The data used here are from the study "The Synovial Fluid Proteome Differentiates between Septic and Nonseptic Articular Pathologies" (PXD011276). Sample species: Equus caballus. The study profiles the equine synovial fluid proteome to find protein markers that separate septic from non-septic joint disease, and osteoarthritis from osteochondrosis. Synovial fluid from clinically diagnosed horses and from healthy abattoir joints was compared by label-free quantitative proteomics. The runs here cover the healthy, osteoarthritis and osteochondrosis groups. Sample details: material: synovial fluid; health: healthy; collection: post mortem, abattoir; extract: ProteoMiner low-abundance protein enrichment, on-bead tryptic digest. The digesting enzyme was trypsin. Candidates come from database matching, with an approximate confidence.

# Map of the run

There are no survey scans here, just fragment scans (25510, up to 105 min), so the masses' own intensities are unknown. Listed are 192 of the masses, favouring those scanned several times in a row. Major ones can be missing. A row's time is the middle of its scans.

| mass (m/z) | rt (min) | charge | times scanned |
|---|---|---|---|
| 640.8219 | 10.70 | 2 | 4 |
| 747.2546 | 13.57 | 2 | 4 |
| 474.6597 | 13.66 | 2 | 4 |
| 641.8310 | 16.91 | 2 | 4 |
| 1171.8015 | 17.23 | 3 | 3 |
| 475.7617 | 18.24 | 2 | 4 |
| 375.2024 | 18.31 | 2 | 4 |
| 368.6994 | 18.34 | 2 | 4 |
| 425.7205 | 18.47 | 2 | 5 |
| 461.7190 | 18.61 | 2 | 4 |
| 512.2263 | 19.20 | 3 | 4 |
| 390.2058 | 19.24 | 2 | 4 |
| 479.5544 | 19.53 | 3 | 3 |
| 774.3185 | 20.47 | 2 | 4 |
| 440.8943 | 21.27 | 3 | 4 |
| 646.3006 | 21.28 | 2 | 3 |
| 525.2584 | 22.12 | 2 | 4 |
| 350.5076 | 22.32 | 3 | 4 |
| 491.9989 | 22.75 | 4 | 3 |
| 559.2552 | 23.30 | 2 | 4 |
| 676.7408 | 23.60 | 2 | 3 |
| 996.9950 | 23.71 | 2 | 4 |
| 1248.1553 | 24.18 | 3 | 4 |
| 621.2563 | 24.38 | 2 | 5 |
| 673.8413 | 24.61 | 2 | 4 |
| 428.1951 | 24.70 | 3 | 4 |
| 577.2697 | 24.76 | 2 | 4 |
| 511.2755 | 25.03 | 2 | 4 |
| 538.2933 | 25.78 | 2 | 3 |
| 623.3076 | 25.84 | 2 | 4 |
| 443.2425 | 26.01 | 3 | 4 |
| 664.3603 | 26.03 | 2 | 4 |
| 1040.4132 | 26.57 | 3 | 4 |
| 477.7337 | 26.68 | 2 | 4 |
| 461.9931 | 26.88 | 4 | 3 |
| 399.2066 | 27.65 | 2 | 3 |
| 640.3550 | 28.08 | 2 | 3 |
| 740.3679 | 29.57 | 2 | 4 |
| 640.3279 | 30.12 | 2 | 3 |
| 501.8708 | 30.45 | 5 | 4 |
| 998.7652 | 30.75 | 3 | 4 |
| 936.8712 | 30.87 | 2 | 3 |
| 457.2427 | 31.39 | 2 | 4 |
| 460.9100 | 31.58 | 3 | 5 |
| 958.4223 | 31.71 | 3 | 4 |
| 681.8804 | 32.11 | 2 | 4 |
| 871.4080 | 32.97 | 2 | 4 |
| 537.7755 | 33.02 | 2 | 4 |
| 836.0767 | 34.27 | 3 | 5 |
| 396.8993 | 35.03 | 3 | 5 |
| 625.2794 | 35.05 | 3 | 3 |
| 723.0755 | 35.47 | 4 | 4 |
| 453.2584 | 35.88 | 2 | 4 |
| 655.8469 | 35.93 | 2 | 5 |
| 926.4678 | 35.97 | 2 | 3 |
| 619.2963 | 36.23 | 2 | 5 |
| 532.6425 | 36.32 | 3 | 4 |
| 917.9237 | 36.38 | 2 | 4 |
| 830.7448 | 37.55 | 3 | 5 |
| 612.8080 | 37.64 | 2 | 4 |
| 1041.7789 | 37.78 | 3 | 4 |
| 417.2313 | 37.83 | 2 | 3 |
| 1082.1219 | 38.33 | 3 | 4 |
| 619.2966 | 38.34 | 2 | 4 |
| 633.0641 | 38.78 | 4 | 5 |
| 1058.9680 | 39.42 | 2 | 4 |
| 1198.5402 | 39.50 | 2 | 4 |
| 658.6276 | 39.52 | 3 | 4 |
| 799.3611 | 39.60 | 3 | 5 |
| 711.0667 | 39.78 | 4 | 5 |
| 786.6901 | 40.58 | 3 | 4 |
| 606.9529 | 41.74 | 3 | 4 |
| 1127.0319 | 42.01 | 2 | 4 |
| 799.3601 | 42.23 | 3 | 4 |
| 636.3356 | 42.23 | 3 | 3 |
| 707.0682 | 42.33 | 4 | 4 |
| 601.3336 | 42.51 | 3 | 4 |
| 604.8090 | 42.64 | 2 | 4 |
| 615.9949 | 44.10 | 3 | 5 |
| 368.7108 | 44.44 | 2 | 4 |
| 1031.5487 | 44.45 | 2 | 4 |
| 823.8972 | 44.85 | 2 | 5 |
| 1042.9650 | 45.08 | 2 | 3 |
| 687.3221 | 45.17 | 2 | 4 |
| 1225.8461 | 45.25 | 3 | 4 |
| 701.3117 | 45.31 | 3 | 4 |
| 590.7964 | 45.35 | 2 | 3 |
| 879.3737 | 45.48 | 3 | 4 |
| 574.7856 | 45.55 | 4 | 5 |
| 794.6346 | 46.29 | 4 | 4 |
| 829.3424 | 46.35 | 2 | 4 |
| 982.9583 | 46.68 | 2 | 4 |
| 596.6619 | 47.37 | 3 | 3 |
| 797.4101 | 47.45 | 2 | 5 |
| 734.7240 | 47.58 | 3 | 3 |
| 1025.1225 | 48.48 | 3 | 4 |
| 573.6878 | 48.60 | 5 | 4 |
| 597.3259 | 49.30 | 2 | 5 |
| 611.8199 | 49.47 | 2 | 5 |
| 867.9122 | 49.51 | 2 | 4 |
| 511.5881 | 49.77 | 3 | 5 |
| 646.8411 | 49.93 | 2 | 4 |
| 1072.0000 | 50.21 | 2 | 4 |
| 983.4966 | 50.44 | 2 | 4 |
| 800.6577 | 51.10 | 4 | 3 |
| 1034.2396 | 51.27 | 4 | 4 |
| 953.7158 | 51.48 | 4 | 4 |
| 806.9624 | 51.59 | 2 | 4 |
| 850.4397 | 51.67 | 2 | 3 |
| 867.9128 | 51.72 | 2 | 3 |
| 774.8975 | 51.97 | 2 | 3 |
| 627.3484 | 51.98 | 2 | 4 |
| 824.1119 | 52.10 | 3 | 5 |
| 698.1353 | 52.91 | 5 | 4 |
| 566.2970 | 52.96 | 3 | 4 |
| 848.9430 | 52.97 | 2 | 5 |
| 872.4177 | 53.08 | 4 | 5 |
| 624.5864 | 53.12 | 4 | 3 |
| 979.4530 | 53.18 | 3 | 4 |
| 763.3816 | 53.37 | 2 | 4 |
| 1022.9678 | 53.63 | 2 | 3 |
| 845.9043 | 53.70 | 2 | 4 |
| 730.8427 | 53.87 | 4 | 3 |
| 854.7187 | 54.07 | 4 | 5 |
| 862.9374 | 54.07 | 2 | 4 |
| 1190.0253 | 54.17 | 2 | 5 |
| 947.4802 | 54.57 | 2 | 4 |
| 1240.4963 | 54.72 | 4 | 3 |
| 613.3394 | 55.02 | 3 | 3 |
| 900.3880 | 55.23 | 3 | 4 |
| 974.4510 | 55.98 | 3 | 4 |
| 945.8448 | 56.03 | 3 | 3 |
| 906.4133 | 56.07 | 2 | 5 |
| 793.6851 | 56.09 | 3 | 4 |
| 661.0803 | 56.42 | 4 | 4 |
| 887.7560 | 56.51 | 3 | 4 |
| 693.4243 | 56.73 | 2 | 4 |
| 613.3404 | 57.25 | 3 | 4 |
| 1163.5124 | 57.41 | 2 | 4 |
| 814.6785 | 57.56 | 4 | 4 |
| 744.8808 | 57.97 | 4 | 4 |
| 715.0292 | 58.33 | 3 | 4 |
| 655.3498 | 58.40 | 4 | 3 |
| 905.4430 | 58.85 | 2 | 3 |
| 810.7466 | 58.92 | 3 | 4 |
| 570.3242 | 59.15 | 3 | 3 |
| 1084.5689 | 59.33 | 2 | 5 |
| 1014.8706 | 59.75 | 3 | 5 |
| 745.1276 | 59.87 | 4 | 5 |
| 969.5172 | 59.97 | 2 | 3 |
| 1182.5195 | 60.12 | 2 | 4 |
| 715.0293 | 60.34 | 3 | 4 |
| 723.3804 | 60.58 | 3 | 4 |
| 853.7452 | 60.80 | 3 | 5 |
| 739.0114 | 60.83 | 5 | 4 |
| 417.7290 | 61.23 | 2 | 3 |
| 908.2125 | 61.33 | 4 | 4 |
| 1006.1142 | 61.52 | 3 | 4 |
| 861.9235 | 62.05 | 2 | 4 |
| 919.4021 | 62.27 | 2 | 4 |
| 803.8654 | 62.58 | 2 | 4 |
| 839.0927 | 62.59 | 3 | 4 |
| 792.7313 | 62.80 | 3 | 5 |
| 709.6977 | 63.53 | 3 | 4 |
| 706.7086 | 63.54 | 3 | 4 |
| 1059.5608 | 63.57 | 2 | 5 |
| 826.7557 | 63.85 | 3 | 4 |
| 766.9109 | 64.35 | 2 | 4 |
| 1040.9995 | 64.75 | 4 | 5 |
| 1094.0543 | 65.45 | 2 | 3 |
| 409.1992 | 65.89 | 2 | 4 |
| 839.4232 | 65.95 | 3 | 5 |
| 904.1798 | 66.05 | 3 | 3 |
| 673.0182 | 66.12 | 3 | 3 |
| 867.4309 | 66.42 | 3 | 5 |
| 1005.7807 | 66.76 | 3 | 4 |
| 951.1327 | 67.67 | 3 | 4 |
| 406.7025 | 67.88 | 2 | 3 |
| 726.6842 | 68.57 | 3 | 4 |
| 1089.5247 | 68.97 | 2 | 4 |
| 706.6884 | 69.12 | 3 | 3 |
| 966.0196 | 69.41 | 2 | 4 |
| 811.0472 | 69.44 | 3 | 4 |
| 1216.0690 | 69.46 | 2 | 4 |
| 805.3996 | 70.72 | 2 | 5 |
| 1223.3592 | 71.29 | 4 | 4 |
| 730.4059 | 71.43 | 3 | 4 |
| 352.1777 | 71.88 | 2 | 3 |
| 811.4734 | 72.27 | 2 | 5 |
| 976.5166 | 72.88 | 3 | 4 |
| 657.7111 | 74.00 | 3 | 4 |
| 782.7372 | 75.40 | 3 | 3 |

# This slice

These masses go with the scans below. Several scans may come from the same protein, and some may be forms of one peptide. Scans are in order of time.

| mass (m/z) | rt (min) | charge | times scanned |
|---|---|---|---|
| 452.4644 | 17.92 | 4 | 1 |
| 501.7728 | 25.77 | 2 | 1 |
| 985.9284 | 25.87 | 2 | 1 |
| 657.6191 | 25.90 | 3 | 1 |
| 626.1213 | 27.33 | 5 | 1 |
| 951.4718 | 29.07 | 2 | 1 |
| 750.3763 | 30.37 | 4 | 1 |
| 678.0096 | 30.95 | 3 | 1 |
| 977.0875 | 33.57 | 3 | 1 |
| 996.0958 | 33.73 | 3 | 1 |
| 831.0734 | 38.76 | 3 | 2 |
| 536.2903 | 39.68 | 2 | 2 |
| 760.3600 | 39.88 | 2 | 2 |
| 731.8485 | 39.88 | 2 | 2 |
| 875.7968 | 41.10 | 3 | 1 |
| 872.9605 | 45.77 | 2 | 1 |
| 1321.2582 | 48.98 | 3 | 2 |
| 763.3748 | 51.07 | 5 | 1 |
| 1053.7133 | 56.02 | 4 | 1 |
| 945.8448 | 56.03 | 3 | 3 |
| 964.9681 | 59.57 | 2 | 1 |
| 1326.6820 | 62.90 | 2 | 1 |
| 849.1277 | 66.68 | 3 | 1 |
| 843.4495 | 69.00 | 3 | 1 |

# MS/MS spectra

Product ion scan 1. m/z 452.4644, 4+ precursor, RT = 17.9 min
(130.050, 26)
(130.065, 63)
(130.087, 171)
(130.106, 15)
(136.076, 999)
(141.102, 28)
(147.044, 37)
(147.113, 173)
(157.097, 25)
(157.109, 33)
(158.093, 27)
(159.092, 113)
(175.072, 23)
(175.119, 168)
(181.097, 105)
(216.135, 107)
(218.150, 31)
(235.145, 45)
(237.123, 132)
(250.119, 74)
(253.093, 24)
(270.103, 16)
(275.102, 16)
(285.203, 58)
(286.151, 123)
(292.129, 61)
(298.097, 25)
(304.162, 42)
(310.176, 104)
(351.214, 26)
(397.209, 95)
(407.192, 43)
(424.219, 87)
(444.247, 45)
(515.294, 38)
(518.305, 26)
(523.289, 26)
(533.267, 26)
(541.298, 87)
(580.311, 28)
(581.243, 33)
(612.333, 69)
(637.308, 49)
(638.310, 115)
Peak assignments:
147.113: y1 +K
310.176: y2 +Y
424.219: y3 +N
523.289: y4 +V
580.311: y5 +G
285.203: b2 +RK
515.294: b4 +TE
130.087: y1-NH3
407.192: y3-NH3
157.097: int(GV)
253.093: int(HD)
270.103: int(C(cam)H-CO)
298.097: int(C(cam)H)
136.076: immonium Y
159.092: immonium W
First choice: RKTEWC(cam)HDNGVNYK (99%)
From: a variant or close relative of Fibronectin (FN1, Q28377)

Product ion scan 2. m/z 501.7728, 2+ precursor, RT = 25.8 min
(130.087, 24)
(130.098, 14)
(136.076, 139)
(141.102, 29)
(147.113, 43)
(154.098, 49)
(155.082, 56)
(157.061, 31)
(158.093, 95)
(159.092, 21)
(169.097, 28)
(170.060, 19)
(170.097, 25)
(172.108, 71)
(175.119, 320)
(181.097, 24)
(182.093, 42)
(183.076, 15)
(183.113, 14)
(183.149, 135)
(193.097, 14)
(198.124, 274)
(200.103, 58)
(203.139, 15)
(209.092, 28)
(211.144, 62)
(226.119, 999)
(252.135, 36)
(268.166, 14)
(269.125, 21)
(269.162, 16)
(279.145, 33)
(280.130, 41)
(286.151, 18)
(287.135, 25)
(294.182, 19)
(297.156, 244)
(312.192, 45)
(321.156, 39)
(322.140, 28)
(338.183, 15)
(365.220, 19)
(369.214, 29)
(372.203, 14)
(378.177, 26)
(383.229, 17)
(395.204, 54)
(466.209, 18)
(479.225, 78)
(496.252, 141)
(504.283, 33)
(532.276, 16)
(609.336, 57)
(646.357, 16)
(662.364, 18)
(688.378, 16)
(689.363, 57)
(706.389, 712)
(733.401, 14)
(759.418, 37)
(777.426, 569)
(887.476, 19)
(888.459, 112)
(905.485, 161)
Peak assignments:
175.119: y1 +R
338.183: y2 +Y
395.204: y3 +G
496.252: y4 +T
609.336: y5 +I
706.389: y6 +P
777.426: y7 +A
905.485: y8 +Q
226.119: b2 +PQ
297.156: b3 +A
158.093: y1-NH3
321.156: y2-NH3
378.177: y3-NH3
479.225: y4-NH3
688.378: y6-H2O
689.363: y6-NH3
759.418: y7-H2O
887.476: y8-H2O
888.459: y8-NH3
209.092: b2-NH3
279.145: b3-H2O
280.130: b3-NH3
198.124: a2
269.162: a3
141.102: int(AP-CO)
169.097: int(AP)
172.108: int(QA-CO)
183.149: int(PI-CO)
200.103: int(QA)
211.144: int(PI)
294.182: int(PIT-H2O)
312.192: int(PIT)
322.140: int(TGY)
369.214: int(PITG)
383.229: int(APIT)
532.276: int(PITGY)
136.076: immonium Y
First choice: PQAPITGYR (99%)
From: Fibronectin (FN1, Q28377)

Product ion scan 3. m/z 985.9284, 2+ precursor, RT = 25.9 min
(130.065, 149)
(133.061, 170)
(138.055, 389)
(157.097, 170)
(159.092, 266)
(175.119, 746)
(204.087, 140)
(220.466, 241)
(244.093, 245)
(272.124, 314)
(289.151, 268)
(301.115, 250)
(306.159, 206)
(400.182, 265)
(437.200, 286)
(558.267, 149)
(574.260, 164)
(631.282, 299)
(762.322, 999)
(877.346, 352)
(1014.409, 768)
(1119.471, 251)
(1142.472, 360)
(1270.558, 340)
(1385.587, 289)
Peak assignments:
175.119: y1 +R
306.159: y2 +M
437.200: y3 +M
574.260: y4 +H
631.282: y5 +G
762.322: y6 +M
877.346: y7 +D
1014.409: y8 +H
1142.472: y9 +Q
1270.558: y10 +K
1385.587: y11 +D
157.097: b2 +VG
272.124: b3 +D
400.182: b4 +Q
244.093: int(DQ)
301.115: int(GDQ)
558.267: int(QWDK)
159.092: immonium W
First choice: VGDQWDKQHDMGHMMR (99%)
From: Fibronectin (FN1, Q28377)

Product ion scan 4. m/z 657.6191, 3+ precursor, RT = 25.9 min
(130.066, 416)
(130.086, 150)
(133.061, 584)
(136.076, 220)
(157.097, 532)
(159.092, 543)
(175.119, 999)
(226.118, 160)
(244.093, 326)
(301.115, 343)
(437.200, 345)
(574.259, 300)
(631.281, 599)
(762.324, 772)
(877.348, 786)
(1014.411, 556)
Same neutral mass as scan 3, at another charge and at about the same time. Shared peaks include that scan's b2, y1, y3, y4, y5, y6, y7 and y8.
Peak assignments:
175.119: y1 +R
437.200: y3 +MM
574.259: y4 +H
631.281: y5 +G
762.324: y6 +M
877.348: y7 +D
1014.411: y8 +H
157.097: b2 +VG
244.093: int(DQ)
301.115: int(GDQ)
159.092: immonium W
First choice: VGDQWDKQHDMGHMMR (99%)
From: Fibronectin (FN1, Q28377)

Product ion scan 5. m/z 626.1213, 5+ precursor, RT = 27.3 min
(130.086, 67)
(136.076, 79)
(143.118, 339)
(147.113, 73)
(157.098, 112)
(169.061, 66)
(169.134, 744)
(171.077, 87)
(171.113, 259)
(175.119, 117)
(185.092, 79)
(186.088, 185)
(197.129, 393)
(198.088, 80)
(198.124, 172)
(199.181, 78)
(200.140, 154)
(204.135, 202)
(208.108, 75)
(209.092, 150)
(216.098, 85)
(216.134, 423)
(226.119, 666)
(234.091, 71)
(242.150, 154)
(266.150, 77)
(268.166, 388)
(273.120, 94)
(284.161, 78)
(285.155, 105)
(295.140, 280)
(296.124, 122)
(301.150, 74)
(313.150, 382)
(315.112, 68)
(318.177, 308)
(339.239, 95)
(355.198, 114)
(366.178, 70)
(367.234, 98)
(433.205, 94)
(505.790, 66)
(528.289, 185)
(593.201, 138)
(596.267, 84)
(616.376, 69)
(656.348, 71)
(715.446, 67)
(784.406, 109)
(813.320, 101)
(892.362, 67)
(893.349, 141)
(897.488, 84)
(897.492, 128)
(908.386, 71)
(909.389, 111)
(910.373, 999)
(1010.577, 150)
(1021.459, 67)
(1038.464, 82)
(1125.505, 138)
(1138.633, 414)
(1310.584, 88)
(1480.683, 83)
Peak assignments:
147.113: y1 +K
204.135: y2 +G
318.177: y3 +N
433.205: y4 +D
596.267: y5 +Y
813.320: y7 +GC(cam)
910.373: y8 +P
1038.464: y9 +K
1125.505: y10 +S
1310.584: y12 +GQ
1480.683: y14 +AV
528.289: b4
656.348: b5 +Q
784.406: b6 +Q
897.488: b7 +I
1010.577: b8 +I
505.790: b8 2+
1138.633: b9 +Q
130.086: y1-NH3
301.150: y3-NH3
892.362: y8-H2O
893.349: y8-NH3
266.150: int(SPV-H2O)
268.166: int(PVA)
273.120: int(GQS)
284.161: int(SPV)
285.155: int(VGQ)
295.140: int(PQS-H2O)
313.150: int(PQS)
315.112: int(PGC(cam))
355.198: int(SPVA)
367.234: int(PVAV)
593.201: int(PGC(cam)YD)
136.076: immonium Y
First choice: KRQDQQIIQPQSPVAVGQSKPGC(cam)YDNGK (99%)
From: Fibronectin (FN1, Q28377)

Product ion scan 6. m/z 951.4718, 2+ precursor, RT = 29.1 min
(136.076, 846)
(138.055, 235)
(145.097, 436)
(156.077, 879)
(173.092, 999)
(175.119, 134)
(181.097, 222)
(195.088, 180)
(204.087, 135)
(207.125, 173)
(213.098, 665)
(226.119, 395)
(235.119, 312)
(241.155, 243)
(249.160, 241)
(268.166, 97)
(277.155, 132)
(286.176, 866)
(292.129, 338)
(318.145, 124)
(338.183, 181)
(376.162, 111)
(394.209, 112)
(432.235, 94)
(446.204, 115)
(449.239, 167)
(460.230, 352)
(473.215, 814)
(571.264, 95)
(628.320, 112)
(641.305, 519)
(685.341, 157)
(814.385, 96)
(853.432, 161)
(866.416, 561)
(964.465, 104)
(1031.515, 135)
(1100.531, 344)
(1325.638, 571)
Peak assignments:
156.077: y1 +H
213.098: y2 +G
376.162: y3 +Y
473.215: y4 +P
641.305: y6 +PA
866.416: y8 +PQ
1100.531: y10 +PH
1325.638: y12 +PQ
173.092: b2 +TA
286.176: b3 +I
449.239: b4 +Y
195.088: y2-H2O
268.166: b3-H2O
145.097: a2
207.125: int(PH-CO)
226.119: int(QP)
235.119: int(PH)
249.160: int(IY-CO)
277.155: int(IY)
292.129: int(YQ)
318.145: int(PYG)
394.209: int(PQPA)
460.230: int(PQPH)
628.320: int(PHPQPA)
685.341: int(PQPHPQ)
136.076: immonium Y
First choice: TAIYQPQPHPQPAPYGH (99%)
From: Fibronectin (FN1, Q28377)

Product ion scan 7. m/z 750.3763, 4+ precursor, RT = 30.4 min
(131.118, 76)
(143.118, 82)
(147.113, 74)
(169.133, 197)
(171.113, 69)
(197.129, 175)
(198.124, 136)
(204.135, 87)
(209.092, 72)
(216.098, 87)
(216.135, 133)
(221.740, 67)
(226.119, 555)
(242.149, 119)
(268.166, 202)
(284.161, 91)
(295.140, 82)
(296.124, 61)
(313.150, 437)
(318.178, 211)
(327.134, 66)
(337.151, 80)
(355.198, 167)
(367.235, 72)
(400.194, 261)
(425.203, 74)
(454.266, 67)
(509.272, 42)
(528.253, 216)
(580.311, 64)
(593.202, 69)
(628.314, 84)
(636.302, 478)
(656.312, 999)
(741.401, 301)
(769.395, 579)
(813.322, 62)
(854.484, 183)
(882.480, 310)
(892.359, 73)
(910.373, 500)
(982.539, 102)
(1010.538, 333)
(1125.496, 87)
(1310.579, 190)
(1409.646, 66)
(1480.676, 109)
Against scan 5, this peptide measures about 128.09 Da lighter. The peaks in common include scan 5's y1, y2, y3, y7, y8, y10, y12 and y14. Shifted by that mass: scan 5's b4 to 400.194 (b3 here), b5 to 528.253 (b4 here), b6 to 656.312 (b5 here), b7 to 769.395 (b6 here), b8 to 882.480 (b7 here).
Peak assignments:
147.113: y1 +K
204.135: y2 +G
318.178: y3 +N
813.322: y7
910.373: y8 +P
1125.496: y10 +SK
1310.579: y12 +GQ
1409.646: y13 +V
1480.676: y14 +A
400.194: b3 +RQD
528.253: b4 +Q
656.312: b5 +Q
769.395: b6 +I
882.480: b7 +I
1010.538: b8 +Q
892.359: y8-H2O
628.314: a5
741.401: a6
854.484: a7
982.539: a8
143.118: int(VA-CO)
169.133: int(PV-CO)
171.113: int(VA)
197.129: int(PV)
198.124: int(QP-CO)
216.098: int(QS)
216.135: int(SK)
226.119: int(QP)
242.149: int(QI)
268.166: int(PVA)
284.161: int(SPV)
295.140: int(PQS-H2O)
313.150: int(PQS)
355.198: int(SPVA)
367.235: int(PVAV)
509.272: int(PQSPV)
580.311: int(PQSPVA)
593.202: int(PGC(cam)YD)
First choice: RQDQQIIQPQSPVAVGQSKPGC(cam)YDNGK (99%)
From: Fibronectin (FN1, Q28377)

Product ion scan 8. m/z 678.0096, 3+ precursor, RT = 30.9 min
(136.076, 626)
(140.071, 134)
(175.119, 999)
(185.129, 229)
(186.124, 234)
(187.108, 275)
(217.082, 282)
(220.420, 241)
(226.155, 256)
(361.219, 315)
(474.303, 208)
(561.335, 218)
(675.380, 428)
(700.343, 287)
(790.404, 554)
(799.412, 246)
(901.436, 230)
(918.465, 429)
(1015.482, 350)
Peak assignments:
175.119: y1 +R
361.219: y3 +SV
474.303: y4 +I
561.335: y5 +S
675.380: y6 +N
790.404: y7 +D
918.465: y8 +Q
226.155: b2 +KP
700.343: b6
799.412: b7 +V
1015.482: b9 +TD
901.436: y8-NH3
187.108: int(SV)
217.082: int(TD)
First choice: KPSQMQVTDVQDNSISVR (99%)
From: Fibronectin (FN1, Q28377)

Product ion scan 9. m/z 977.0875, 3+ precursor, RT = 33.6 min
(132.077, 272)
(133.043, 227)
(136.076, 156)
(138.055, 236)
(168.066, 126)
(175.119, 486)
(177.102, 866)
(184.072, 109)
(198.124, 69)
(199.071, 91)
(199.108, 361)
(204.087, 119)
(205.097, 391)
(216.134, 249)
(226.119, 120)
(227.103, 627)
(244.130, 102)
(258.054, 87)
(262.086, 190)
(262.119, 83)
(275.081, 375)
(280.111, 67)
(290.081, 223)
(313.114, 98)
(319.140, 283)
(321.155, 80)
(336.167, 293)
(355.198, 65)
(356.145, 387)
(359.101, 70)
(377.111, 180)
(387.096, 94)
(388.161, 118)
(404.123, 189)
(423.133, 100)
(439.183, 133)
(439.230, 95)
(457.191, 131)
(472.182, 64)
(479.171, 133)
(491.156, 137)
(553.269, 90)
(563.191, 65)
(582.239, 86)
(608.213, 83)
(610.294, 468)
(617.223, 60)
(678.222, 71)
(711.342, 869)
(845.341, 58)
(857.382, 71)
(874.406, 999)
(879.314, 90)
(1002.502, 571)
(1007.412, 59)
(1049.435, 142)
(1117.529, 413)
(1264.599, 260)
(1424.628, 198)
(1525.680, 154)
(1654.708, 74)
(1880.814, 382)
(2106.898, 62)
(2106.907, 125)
Peak assignments:
175.119: y1 +R
439.230: y3 +TY
553.269: y4 +N
610.294: y5 +G
711.342: y6 +T
874.406: y7 +Y
1002.502: y8 +K
1117.529: y9 +D
1264.599: y10 +F
1424.628: y11 +C(cam)
1525.680: y12 +T
1654.708: y13 +E
1880.814: y15 +PE
2106.907: y17 +PE
205.097: b2 +GF
319.140: b3 +N
479.171: b4 +C(cam)
608.213: b5 +E
1049.435: b9
321.155: y2-NH3
857.382: y7-NH3
678.222: b6-NH3
177.102: a2
198.124: int(SK-H2O)
199.108: int(PE-CO)
216.134: int(SK)
227.103: int(PE)
244.130: int(DK)
262.086: int(TC(cam))
262.119: int(FN)
275.081: int(NC(cam))
290.081: int(C(cam)E)
355.198: int(KPE)
356.145: int(EPE)
359.101: int(C(cam)ES-H2O)
377.111: int(C(cam)ES)
404.123: int(NC(cam)E)
423.133: int(C(cam)FD)
457.191: int(PEET)
491.156: int(NC(cam)ES)
582.239: int(PEPEE)
617.223: int(PEETC(cam))
133.043: immonium C(cam)
136.076: immonium Y
First choice: GFNC(cam)ESKPEPEETC(cam)FDKYTGNTYR (99%)
From: Fibronectin (FN1, Q28377)

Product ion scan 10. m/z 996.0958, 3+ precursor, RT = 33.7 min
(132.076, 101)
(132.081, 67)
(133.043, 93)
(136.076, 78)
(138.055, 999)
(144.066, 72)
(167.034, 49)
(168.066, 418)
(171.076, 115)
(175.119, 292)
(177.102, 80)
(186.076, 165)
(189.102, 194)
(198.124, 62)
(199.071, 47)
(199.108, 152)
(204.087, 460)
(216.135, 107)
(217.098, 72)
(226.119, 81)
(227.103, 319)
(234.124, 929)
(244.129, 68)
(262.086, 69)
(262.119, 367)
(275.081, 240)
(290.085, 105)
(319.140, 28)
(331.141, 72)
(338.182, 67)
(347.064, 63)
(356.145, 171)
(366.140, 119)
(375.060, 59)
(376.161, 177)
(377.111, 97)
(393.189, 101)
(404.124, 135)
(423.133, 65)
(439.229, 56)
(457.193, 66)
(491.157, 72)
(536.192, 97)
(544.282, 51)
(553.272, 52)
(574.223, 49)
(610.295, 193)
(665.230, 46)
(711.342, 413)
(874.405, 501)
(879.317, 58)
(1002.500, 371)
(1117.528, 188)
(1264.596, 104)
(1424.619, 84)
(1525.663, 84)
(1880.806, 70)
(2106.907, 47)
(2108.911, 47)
Against scan 9, this peptide measures about 57.02 Da heavier. The peaks in common include scan 9's y7, y8, y9, y10, y11, y12, y15 and y17. Moved by the same mass: scan 9's b2 to 262.119, b3 to 376.161, b4 to 536.192, b5 to 665.230.
Peak assignments:
175.119: y1 +R
338.182: y2 +Y
439.229: y3 +T
553.272: y4 +N
610.295: y5 +G
711.342: y6 +T
874.405: y7 +Y
1002.500: y8 +K
1117.528: y9 +D
1264.596: y10 +F
1424.619: y11 +C(cam)
1525.663: y12 +T
1880.806: y15 +PEE
2106.907: y17 +PE
262.119: b2 +(cam)-GF
376.161: b3 +N
536.192: b4 +C(cam)
665.230: b5 +E
234.124: a2
198.124: int(SK-H2O)
199.108: int(PE-CO)
216.135: int(SK)
227.103: int(PE)
244.129: int(DK)
262.086: int(TC(cam))
275.081: int(NC(cam))
356.145: int(EPE)
377.111: int(C(cam)ES)
404.124: int(NC(cam)E)
423.133: int(C(cam)FD)
457.193: int(PEET)
491.157: int(NC(cam)ES)
133.043: immonium C(cam)
136.076: immonium Y
First choice: (cam)-GFNC(cam)ESKPEPEETC(cam)FDKYTGNTYR (75%); something else (25%)
From: Fibronectin (FN1, Q28377), if the peptide is right

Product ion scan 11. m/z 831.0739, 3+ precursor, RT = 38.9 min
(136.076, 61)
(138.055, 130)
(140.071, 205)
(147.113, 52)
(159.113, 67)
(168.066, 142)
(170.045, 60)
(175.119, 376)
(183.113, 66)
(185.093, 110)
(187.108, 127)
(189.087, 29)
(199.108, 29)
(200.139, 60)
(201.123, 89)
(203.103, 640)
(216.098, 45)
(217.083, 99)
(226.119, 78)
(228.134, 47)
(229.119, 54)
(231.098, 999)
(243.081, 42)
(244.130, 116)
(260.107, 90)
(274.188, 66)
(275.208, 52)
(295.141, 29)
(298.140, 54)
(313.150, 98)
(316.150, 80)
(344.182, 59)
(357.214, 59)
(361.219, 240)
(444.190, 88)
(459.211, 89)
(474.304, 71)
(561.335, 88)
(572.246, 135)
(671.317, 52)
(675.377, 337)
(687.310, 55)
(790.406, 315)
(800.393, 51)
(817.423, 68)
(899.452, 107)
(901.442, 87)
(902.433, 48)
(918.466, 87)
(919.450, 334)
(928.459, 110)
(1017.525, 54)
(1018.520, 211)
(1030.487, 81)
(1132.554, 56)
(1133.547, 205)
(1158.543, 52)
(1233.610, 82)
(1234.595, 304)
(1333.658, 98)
Against scan 8, this peptide measures about 459.19 Da heavier. Shared peaks include that scan's y1, y3, y4, y5, y6 and y7.
Peak assignments:
175.119: y1 +R
274.188: y2 +V
361.219: y3 +S
474.304: y4 +I
561.335: y5 +S
675.377: y6 +N
790.406: y7 +D
919.450: y8 +Q(deam)
1018.520: y9 +V
1133.547: y10 +D
1234.595: y11 +T
1333.658: y12 +V
231.098: b2 +TE
344.182: b3 +I
459.211: b4 +D
899.452: b8
1030.487: b9 +M
1158.543: b10 +Q
901.442: y8-H2O
902.433: y8-NH3
671.317: b12-NH3 2+
203.103: a2
159.113: int(SV-CO)
183.113: int(VT-H2O)
185.093: int(PS)
187.108: int(SV)
189.087: int(TD-CO)
200.139: int(QV-CO)
201.123: int(VT)
216.098: int(SQ)
217.083: int(TD)
228.134: int(QV)
229.119: int(ID)
244.130: int(DK)
260.107: int(QM)
295.141: int(PSQ-H2O)
298.140: int(VTD-H2O)
313.150: int(PSQ)
316.150: int(VTD)
357.214: int(IDK)
444.190: int(PSQM)
572.246: int(PSQMQ)
First choice: TEIDKPSQMQVTDVQ(deam)DNSISVR (98%)
From: Fibronectin (FN1, Q28377)

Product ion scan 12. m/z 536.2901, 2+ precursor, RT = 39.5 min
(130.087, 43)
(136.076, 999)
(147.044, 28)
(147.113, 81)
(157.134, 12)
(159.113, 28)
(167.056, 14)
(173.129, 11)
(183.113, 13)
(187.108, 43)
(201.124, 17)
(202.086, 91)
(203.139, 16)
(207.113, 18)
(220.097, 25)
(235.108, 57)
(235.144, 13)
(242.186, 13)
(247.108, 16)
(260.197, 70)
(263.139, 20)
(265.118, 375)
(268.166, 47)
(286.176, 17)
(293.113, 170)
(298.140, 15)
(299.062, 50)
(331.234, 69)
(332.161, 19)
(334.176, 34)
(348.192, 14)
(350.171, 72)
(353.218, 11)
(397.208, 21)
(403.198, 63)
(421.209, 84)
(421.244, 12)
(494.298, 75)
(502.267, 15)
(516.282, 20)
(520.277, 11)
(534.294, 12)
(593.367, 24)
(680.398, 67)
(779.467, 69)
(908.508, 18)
Peak assignments:
147.113: y1 +K
260.197: y2 +L
331.234: y3 +A
494.298: y4 +Y
593.367: y5 +V
680.398: y6 +S
779.467: y7 +V
908.508: y8 +E
293.113: b2 +YE
130.087: y1-NH3
242.186: y2-H2O
265.118: a2
159.113: int(VS-CO)
187.108: int(VS)
207.113: int(YA-CO)
235.108: int(YA)
235.144: int(VY-CO)
263.139: int(VY)
268.166: int(VSV-H2O)
286.176: int(VSV)
332.161: int(SVY-H2O)
334.176: int(VYA)
348.192: int(YAL)
350.171: int(SVY)
421.209: int(SVYA)
136.076: immonium Y
First choice: YEVSVYALK (99%)
From: Fibronectin (FN1, Q28377)

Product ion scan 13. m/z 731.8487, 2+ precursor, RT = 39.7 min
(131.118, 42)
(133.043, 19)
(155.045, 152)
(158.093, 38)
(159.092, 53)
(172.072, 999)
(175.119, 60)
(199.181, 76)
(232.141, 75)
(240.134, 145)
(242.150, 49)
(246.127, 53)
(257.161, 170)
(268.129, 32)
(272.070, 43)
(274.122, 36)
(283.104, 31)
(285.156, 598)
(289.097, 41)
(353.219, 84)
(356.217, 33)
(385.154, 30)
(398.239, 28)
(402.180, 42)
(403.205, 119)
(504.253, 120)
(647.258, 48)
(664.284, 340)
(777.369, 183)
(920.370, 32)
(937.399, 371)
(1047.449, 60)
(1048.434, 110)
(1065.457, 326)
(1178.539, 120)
Peak assignments:
175.119: y1 +R
232.141: y2 +G
403.205: y4 +GN
504.253: y5 +T
664.284: y6 +C(cam)
777.369: y7 +I
937.399: y8 +C(cam)
1065.457: y9 +Q
1178.539: y10 +L
172.072: b2 +GN
285.156: b3 +L
398.239: b4 +L
158.093: y1-NH3
647.258: y6-NH3
920.370: y8-NH3
1047.449: y9-H2O
1048.434: y9-NH3
155.045: b2-NH3
268.129: b3-NH3
257.161: a3
242.150: int(LQ)
246.127: int(C(cam)I-CO)
274.122: int(C(cam)I)
289.097: int(QC(cam))
402.180: int(LQC(cam))
133.043: immonium C(cam)
First choice: GNLLQC(cam)IC(cam)TGNGR (99%)
From: Fibronectin (FN1, Q28377)

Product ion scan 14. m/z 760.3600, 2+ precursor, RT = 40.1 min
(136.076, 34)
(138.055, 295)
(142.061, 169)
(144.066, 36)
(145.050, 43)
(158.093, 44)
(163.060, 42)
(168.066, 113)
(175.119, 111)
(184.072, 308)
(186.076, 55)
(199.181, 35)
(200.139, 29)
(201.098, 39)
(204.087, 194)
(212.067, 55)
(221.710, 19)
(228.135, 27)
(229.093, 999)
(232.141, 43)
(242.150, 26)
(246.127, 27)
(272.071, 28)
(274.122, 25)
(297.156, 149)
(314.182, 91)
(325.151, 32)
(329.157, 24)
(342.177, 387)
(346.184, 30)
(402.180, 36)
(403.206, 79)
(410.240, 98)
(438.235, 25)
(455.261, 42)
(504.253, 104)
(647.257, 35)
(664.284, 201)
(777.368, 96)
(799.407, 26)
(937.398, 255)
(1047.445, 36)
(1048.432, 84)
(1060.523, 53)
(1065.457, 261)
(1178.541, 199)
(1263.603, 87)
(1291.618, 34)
Relative to scan 13, this peptide measures about 57.02 Da heavier. Shared peaks include that scan's y2, y4, y5, y6, y7, y8, y9 and y10. Shifted by that mass: that scan's b2 to 229.093, b3 to 342.177, b4 to 455.261.
Peak assignments:
175.119: y1 +R
232.141: y2 +G
346.184: y3 +N
403.206: y4 +G
504.253: y5 +T
664.284: y6 +C(cam)
777.368: y7 +I
937.398: y8 +C(cam)
1065.457: y9 +Q
1178.541: y10 +L
1291.618: y11 +L
229.093: b2 +(cam)-GN
342.177: b3 +L
455.261: b4 +L
158.093: y1-NH3
329.157: y3-NH3
647.257: y6-NH3
1047.445: y9-H2O
1048.432: y9-NH3
212.067: b2-NH3
325.151: b3-NH3
438.235: b4-NH3
201.098: a2
314.182: a3
200.139: int(NL-CO)
228.135: int(NL)
242.150: int(LQ)
246.127: int(C(cam)I-CO)
274.122: int(C(cam)I)
402.180: int(LQC(cam))
First choice: (cam)-GNLLQC(cam)IC(cam)TGNGR (65%); something else (35%)
From: Fibronectin (FN1, Q28377), if the peptide is right

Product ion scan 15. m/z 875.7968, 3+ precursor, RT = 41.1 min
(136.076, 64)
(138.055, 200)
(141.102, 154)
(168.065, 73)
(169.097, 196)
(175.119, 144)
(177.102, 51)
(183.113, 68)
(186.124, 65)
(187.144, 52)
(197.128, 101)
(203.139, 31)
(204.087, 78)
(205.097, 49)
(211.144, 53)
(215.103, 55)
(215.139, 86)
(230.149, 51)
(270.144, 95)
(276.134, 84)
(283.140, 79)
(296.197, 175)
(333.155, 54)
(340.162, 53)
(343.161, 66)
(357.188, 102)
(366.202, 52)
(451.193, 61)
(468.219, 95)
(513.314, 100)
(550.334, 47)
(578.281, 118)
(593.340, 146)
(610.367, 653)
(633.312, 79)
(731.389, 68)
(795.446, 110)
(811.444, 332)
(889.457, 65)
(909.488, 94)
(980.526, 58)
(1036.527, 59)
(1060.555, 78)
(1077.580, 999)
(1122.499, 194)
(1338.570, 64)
Peak assignments:
175.119: y1 +R
513.314: y4 +PIQ
610.367: y5 +P
795.446: y7 +GQ
909.488: y8 +N
980.526: y9 +A
1077.580: y10 +P
731.389: b6
366.202: b6 2+
889.457: b8 +TG
1036.527: b9 +F
593.340: y5-NH3
1060.555: y10-NH3
270.144: b2-NH3
141.102: int(PA-CO)
169.097: int(PA)
177.102: int(GF-CO)
187.144: int(TI-CO)
197.128: int(VP)
205.097: int(GF)
211.144: int(PI)
215.103: int(VD)
215.139: int(TI)
230.149: int(KT)
276.134: int(FQ)
283.140: int(PAN)
333.155: int(GFQ)
340.162: int(PANG)
343.161: int(QVD)
468.219: int(PANGQ)
First choice: (cam)-TKTETITGFQVDAVPANGQPPIQR (30%); TKTE(cam)TITGFQVDAVPANGQPPIQR (5%); something else (65%)
From: Fibronectin (FN1, Q28377), if the peptide is right

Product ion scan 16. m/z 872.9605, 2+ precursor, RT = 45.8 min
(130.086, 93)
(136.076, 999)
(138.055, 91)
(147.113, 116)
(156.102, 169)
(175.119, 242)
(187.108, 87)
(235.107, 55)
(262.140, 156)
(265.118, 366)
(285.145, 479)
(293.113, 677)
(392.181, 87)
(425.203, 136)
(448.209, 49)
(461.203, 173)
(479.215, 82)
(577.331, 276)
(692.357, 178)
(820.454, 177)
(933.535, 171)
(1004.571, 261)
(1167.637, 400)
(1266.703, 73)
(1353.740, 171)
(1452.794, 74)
Relative to scan 12, this peptide measures about 673.34 Da heavier. Recurring here: that scan's b2. Moved by the same mass: that scan's y1 to 820.454 (y7 here), y2 to 933.535 (y8 here), y3 to 1004.571 (y9 here), y4 to 1167.637 (y10 here), y5 to 1266.703 (y11 here).
Peak assignments:
175.119: y1 +R
577.331: y5
692.357: y6 +D
820.454: y7 +K
933.535: y8 +L
1004.571: y9 +A
1167.637: y10 +Y
1266.703: y11 +V
1353.740: y12 +S
1452.794: y13 +V
293.113: b2 +YE
392.181: b3 +V
479.215: b4 +S
461.203: b4-H2O
265.118: a2
187.108: int(VS)
235.107: int(YA)
136.076: immonium Y
First choice: YEVSVYALKDTLTSR (99%)
From: Fibronectin (FN1, Q28377)

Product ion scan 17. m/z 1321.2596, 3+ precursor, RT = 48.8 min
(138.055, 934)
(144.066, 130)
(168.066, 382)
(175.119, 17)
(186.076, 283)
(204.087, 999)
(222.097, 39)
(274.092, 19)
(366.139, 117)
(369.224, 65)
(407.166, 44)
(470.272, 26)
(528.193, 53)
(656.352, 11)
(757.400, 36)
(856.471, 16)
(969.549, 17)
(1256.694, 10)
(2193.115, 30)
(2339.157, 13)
Peak assignments:
175.119: y1 +R
369.224: y3 +PP
470.272: y4 +T
656.352: y5 +W
757.400: y6 +T
856.471: y7 +V
969.549: y8 +I
1256.694: y11 +STV
138.055: ox HexNAc fragment
144.066: ox HexNAc fragment
168.066: ox HexNAc-2H2O
186.076: ox HexNAc-H2O
204.087: ox HexNAc
366.139: ox HexHexNAc
528.193: ox Hex2HexNAc
2193.115: Y1
2339.157: Y1+Fuc
First choice: FIN(HexNAc5Hex5Fuc1)ETESTVIVTWTPPR (90%)
From: Fibronectin (FN1, Q28377)

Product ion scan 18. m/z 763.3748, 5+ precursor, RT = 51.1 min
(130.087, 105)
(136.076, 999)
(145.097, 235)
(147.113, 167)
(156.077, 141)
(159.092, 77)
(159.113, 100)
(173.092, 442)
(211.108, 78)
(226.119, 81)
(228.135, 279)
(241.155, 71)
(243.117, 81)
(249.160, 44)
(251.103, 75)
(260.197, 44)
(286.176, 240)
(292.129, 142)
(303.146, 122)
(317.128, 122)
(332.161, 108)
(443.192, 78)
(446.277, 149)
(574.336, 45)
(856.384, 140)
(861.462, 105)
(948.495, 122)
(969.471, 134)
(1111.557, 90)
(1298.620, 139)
Peak assignments:
147.113: y1 +K
260.197: y2 +L
446.277: y3 +W
574.336: y4 +Q
861.462: y7 +VGM
948.495: y8 +S
1111.557: y9 +Y
173.092: b2 +TA
286.176: b3 +I
130.087: y1-NH3
145.097: a2
226.119: int(QP)
251.103: int(YS)
292.129: int(YQ)
317.128: int(GMQ)
332.161: int(APY)
136.076: immonium Y
159.092: immonium W
First choice: TAIYQPQPHPQPAPYGHC(cam)VTDSGVVYSVGMQWLK at M+1 (90%)
From: Fibronectin (FN1, Q28377)

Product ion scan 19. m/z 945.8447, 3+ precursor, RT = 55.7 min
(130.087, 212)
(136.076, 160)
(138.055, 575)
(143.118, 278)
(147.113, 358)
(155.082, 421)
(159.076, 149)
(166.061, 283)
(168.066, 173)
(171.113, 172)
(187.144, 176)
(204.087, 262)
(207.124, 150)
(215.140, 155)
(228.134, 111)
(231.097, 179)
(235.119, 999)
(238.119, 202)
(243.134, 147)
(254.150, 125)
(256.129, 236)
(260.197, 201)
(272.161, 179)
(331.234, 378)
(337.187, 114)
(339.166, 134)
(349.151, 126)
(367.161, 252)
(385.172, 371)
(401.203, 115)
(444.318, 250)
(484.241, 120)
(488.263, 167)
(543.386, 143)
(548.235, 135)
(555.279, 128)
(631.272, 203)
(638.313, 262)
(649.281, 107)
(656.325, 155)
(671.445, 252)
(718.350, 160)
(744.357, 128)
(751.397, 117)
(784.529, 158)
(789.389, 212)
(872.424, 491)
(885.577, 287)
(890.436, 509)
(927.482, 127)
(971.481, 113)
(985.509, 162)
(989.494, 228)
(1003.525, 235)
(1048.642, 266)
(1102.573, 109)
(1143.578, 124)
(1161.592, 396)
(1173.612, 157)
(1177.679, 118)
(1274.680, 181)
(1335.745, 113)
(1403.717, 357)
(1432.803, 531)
Peak assignments:
147.113: y1 +K
260.197: y2 +I
331.234: y3 +A
444.318: y4 +I
543.386: y5 +V
671.445: y6 +Q
784.529: y7 +I
885.577: y8 +T
1048.642: y9 +Y
1177.679: y10 +E
1335.745: y12 +GT
1432.803: y13 +P
235.119: b2 +PH
488.263: b5 +PGV
718.350: b7 +TE
789.389: b8 +A
890.436: b9 +T
1003.525: b10 +I
1161.592: b12 +TG
1274.680: b13 +L
1403.717: b14 +E
130.087: y1-NH3
872.424: b9-H2O
985.509: b10-H2O
1143.578: b12-H2O
207.124: a2
143.118: int(GL-CO)
155.082: int(PG)
159.076: int(TG)
171.113: int(GL)
187.144: int(TI-CO)
215.140: int(TI)
228.134: int(QV)
231.097: int(TE)
238.119: int(PGT-H2O)
243.134: int(LE)
254.150: int(PGV)
256.129: int(PGT)
272.161: int(ITG)
385.172: int(EPGT)
401.203: int(VTEA)
484.241: int(PGVTE)
548.235: int(PGTEY)
555.279: int(PGVTEA)
649.281: int(PGTEYT)
136.076: immonium Y
First choice: PHPGVTEATITGLEPGTEYTIQVIAIK (99%)
From: Fibronectin (FN1, Q28377)

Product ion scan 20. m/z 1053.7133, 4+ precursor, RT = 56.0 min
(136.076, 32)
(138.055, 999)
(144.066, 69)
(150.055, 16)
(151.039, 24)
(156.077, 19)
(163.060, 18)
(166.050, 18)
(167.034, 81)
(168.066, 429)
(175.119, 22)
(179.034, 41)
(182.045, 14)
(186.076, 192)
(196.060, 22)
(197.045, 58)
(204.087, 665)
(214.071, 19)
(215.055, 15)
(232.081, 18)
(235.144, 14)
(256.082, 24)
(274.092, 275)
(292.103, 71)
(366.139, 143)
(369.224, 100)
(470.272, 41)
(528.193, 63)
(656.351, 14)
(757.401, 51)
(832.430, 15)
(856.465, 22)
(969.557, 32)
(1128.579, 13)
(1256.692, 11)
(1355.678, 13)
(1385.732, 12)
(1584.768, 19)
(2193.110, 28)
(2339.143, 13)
Peak assignments:
175.119: y1 +R
369.224: y3 +PP
470.272: y4 +T
656.351: y5 +W
757.401: y6 +T
856.465: y7 +V
969.557: y8 +I
1256.692: y11 +STV
1385.732: y12 +E
138.055: ox HexNAc fragment
144.066: ox HexNAc fragment
168.066: ox HexNAc-2H2O
186.076: ox HexNAc-H2O
204.087: ox HexNAc
274.092: ox NeuAc-H2O
292.103: ox NeuAc
366.139: ox HexHexNAc
528.193: ox Hex2HexNAc
2193.110: Y1
2339.143: Y1+Fuc
First choice: FIN(HexNAc4Hex6Fuc1NeuAc1)ETESTVIVTWTPPR (90%)
From: Fibronectin (FN1, Q28377)

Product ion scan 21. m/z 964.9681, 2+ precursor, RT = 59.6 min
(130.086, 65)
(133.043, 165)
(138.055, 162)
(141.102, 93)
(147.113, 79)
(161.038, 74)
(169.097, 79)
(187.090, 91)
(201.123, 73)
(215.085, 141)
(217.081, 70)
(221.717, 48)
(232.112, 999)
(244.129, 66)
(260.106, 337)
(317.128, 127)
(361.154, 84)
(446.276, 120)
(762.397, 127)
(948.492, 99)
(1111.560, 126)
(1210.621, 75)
Peak assignments:
147.113: y1 +K
446.276: y3 +WL
762.397: y6 +GMQ
948.492: y8 +SV
1111.560: y9 +Y
1210.621: y10 +V
260.106: b2 +C(cam)V
361.154: b3 +T
130.086: y1-NH3
133.043: a1
232.112: a2
201.123: int(VT)
217.081: int(TD)
244.129: int(SGV)
317.128: int(GMQ)
First choice: C(cam)VTDSGVVYSVGMQWLK (99%)
From: Fibronectin (FN1, Q28377)

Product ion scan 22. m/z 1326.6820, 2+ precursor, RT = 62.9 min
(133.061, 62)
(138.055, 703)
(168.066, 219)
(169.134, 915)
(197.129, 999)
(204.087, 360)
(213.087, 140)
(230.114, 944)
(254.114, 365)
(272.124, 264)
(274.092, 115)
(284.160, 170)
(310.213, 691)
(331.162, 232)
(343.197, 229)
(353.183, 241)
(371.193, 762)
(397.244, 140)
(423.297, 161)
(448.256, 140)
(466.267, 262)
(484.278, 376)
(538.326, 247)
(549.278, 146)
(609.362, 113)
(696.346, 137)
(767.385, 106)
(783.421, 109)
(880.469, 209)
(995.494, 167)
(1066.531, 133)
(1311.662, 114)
Peak assignments:
133.061: y1 +N
230.114: y2 +P
331.162: y3 +T
1311.662: y12
272.124: b3 +SSP
371.193: b4 +V
484.278: b5 +I
783.421: b8 +IDA
213.087: y2-NH3
254.114: b3-H2O
353.183: b4-H2O
466.267: b5-H2O
343.197: a4
284.160: int(SPV)
310.213: int(PVI)
397.244: int(SPVI)
423.297: int(PVII)
538.326: int(PVIID)
549.278: int(PSNLH)
609.362: int(PVIIDA)
696.346: int(PSNLHF)
First choice: SSPVIIDASTAIDAPSNLHFLATTPN (90%)
From: Fibronectin (FN1, Q28377)

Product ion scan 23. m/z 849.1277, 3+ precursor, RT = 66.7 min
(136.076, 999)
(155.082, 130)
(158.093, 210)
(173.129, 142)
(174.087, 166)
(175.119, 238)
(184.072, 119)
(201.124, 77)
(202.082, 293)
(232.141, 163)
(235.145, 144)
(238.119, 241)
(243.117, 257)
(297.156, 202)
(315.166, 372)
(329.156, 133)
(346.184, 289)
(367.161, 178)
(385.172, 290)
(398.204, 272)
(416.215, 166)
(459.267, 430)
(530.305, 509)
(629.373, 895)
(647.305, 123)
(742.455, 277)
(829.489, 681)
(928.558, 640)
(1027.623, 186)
Peak assignments:
175.119: y1 +R
232.141: y2 +G
346.184: y3 +N
459.267: y4 +L
530.305: y5 +A
629.373: y6 +V
742.455: y7 +I
829.489: y8 +S
928.558: y9 +V
1027.623: y10 +V
202.082: b2 +NS
315.166: b3 +I
416.215: b4 +T
158.093: y1-NH3
329.156: y3-NH3
184.072: b2-H2O
297.156: b3-H2O
398.204: b4-H2O
174.087: a2
155.082: int(PG)
173.129: int(SI-CO)
201.124: int(SI)
385.172: int(PGTE)
647.305: int(PGTEYV)
136.076: immonium Y
First choice: NSITLTNLNPGTEYVVSIVALNGR (99%)
From: Fibronectin (FN1, Q28377)

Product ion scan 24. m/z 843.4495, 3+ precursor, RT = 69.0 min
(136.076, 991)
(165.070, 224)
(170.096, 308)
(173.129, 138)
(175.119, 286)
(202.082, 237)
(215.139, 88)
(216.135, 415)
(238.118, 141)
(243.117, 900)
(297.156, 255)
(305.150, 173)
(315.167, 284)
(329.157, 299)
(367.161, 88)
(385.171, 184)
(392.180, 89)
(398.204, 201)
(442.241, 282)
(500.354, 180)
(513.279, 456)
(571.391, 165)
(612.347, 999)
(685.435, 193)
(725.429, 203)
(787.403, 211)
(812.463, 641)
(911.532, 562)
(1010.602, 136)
Peak assignments:
175.119: y1 +R
329.157: y3 +N(-nh3)G
442.241: y4 +L
513.279: y5 +A
612.347: y6 +V
725.429: y7 +I
812.463: y8 +S
911.532: y9 +V
1010.602: y10 +V
202.082: b2 +NS
315.167: b3 +I
297.156: b3-H2O
398.204: b4-H2O
215.139: int(IT)
385.171: int(PGTE)
392.180: int(EYV)
136.076: immonium Y
First choice: NSITLTNLNPGTEYVVSIVALN(-nh3)GR (40%); something else (60%)
From: Fibronectin (FN1, Q28377), if the peptide is right

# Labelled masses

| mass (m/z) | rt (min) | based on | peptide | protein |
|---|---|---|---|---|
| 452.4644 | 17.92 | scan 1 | RKTEWC(cam)HDNGVNYK | a variant or close relative of FN1 |
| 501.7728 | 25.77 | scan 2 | PQAPITGYR | FN1 |
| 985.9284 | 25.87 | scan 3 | VGDQWDKQHDMGHMMR | FN1 |
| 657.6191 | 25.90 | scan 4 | VGDQWDKQHDMGHMMR | FN1 |
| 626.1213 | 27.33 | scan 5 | KRQDQQIIQPQSPVAVGQSKPGC(cam)YDNGK | FN1 |
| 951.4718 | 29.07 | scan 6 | TAIYQPQPHPQPAPYGH | FN1 |
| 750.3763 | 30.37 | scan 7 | RQDQQIIQPQSPVAVGQSKPGC(cam)YDNGK | FN1 |
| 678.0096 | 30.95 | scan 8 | KPSQMQVTDVQDNSISVR | FN1 |
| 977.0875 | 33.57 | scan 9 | GFNC(cam)ESKPEPEETC(cam)FDKYTGNTYR | FN1 |
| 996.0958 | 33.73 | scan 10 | (cam)-GFNC(cam)ESKPEPEETC(cam)FDKYTGNTYR (uncertain) | FN1, if the peptide is right |
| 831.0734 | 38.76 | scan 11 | TEIDKPSQMQVTDVQ(deam)DNSISVR | FN1 |
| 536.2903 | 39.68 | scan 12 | YEVSVYALK | FN1 |
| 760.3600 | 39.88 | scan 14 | (cam)-GNLLQC(cam)IC(cam)TGNGR (uncertain) | FN1, if the peptide is right |
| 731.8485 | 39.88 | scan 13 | GNLLQC(cam)IC(cam)TGNGR | FN1 |
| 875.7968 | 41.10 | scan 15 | (cam)-TKTETITGFQVDAVPANGQPPIQR (only a guess) | FN1, if the peptide is right |
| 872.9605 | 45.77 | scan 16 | YEVSVYALKDTLTSR | FN1 |
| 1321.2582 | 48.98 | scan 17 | FIN(HexNAc5Hex5Fuc1)ETESTVIVTWTPPR | FN1 |
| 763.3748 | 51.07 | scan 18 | TAIYQPQPHPQPAPYGHC(cam)VTDSGVVYSVGMQWLK at M+1 | FN1 |
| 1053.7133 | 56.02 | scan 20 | FIN(HexNAc4Hex6Fuc1NeuAc1)ETESTVIVTWTPPR | FN1 |
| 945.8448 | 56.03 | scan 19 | PHPGVTEATITGLEPGTEYTIQVIAIK | FN1 |
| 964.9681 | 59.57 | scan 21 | C(cam)VTDSGVVYSVGMQWLK | FN1 |
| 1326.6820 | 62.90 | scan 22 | SSPVIIDASTAIDAPSNLHFLATTPN | FN1 |
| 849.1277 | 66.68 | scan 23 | NSITLTNLNPGTEYVVSIVALNGR | FN1 |
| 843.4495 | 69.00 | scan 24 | NSITLTNLNPGTEYVVSIVALN(-nh3)GR (only a guess) | FN1, if the peptide is right |

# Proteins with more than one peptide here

- Scans 1, 2, 3, 4, 5, 6, 7, 8, 9, 11, 12, 13, 16, 17, 18, 19, 20, 21, 22 and 23: 18 peptides of Fibronectin (FN1, Q28377) or of its close relatives. Scans 10, 14, 15 and 24 may belong here too.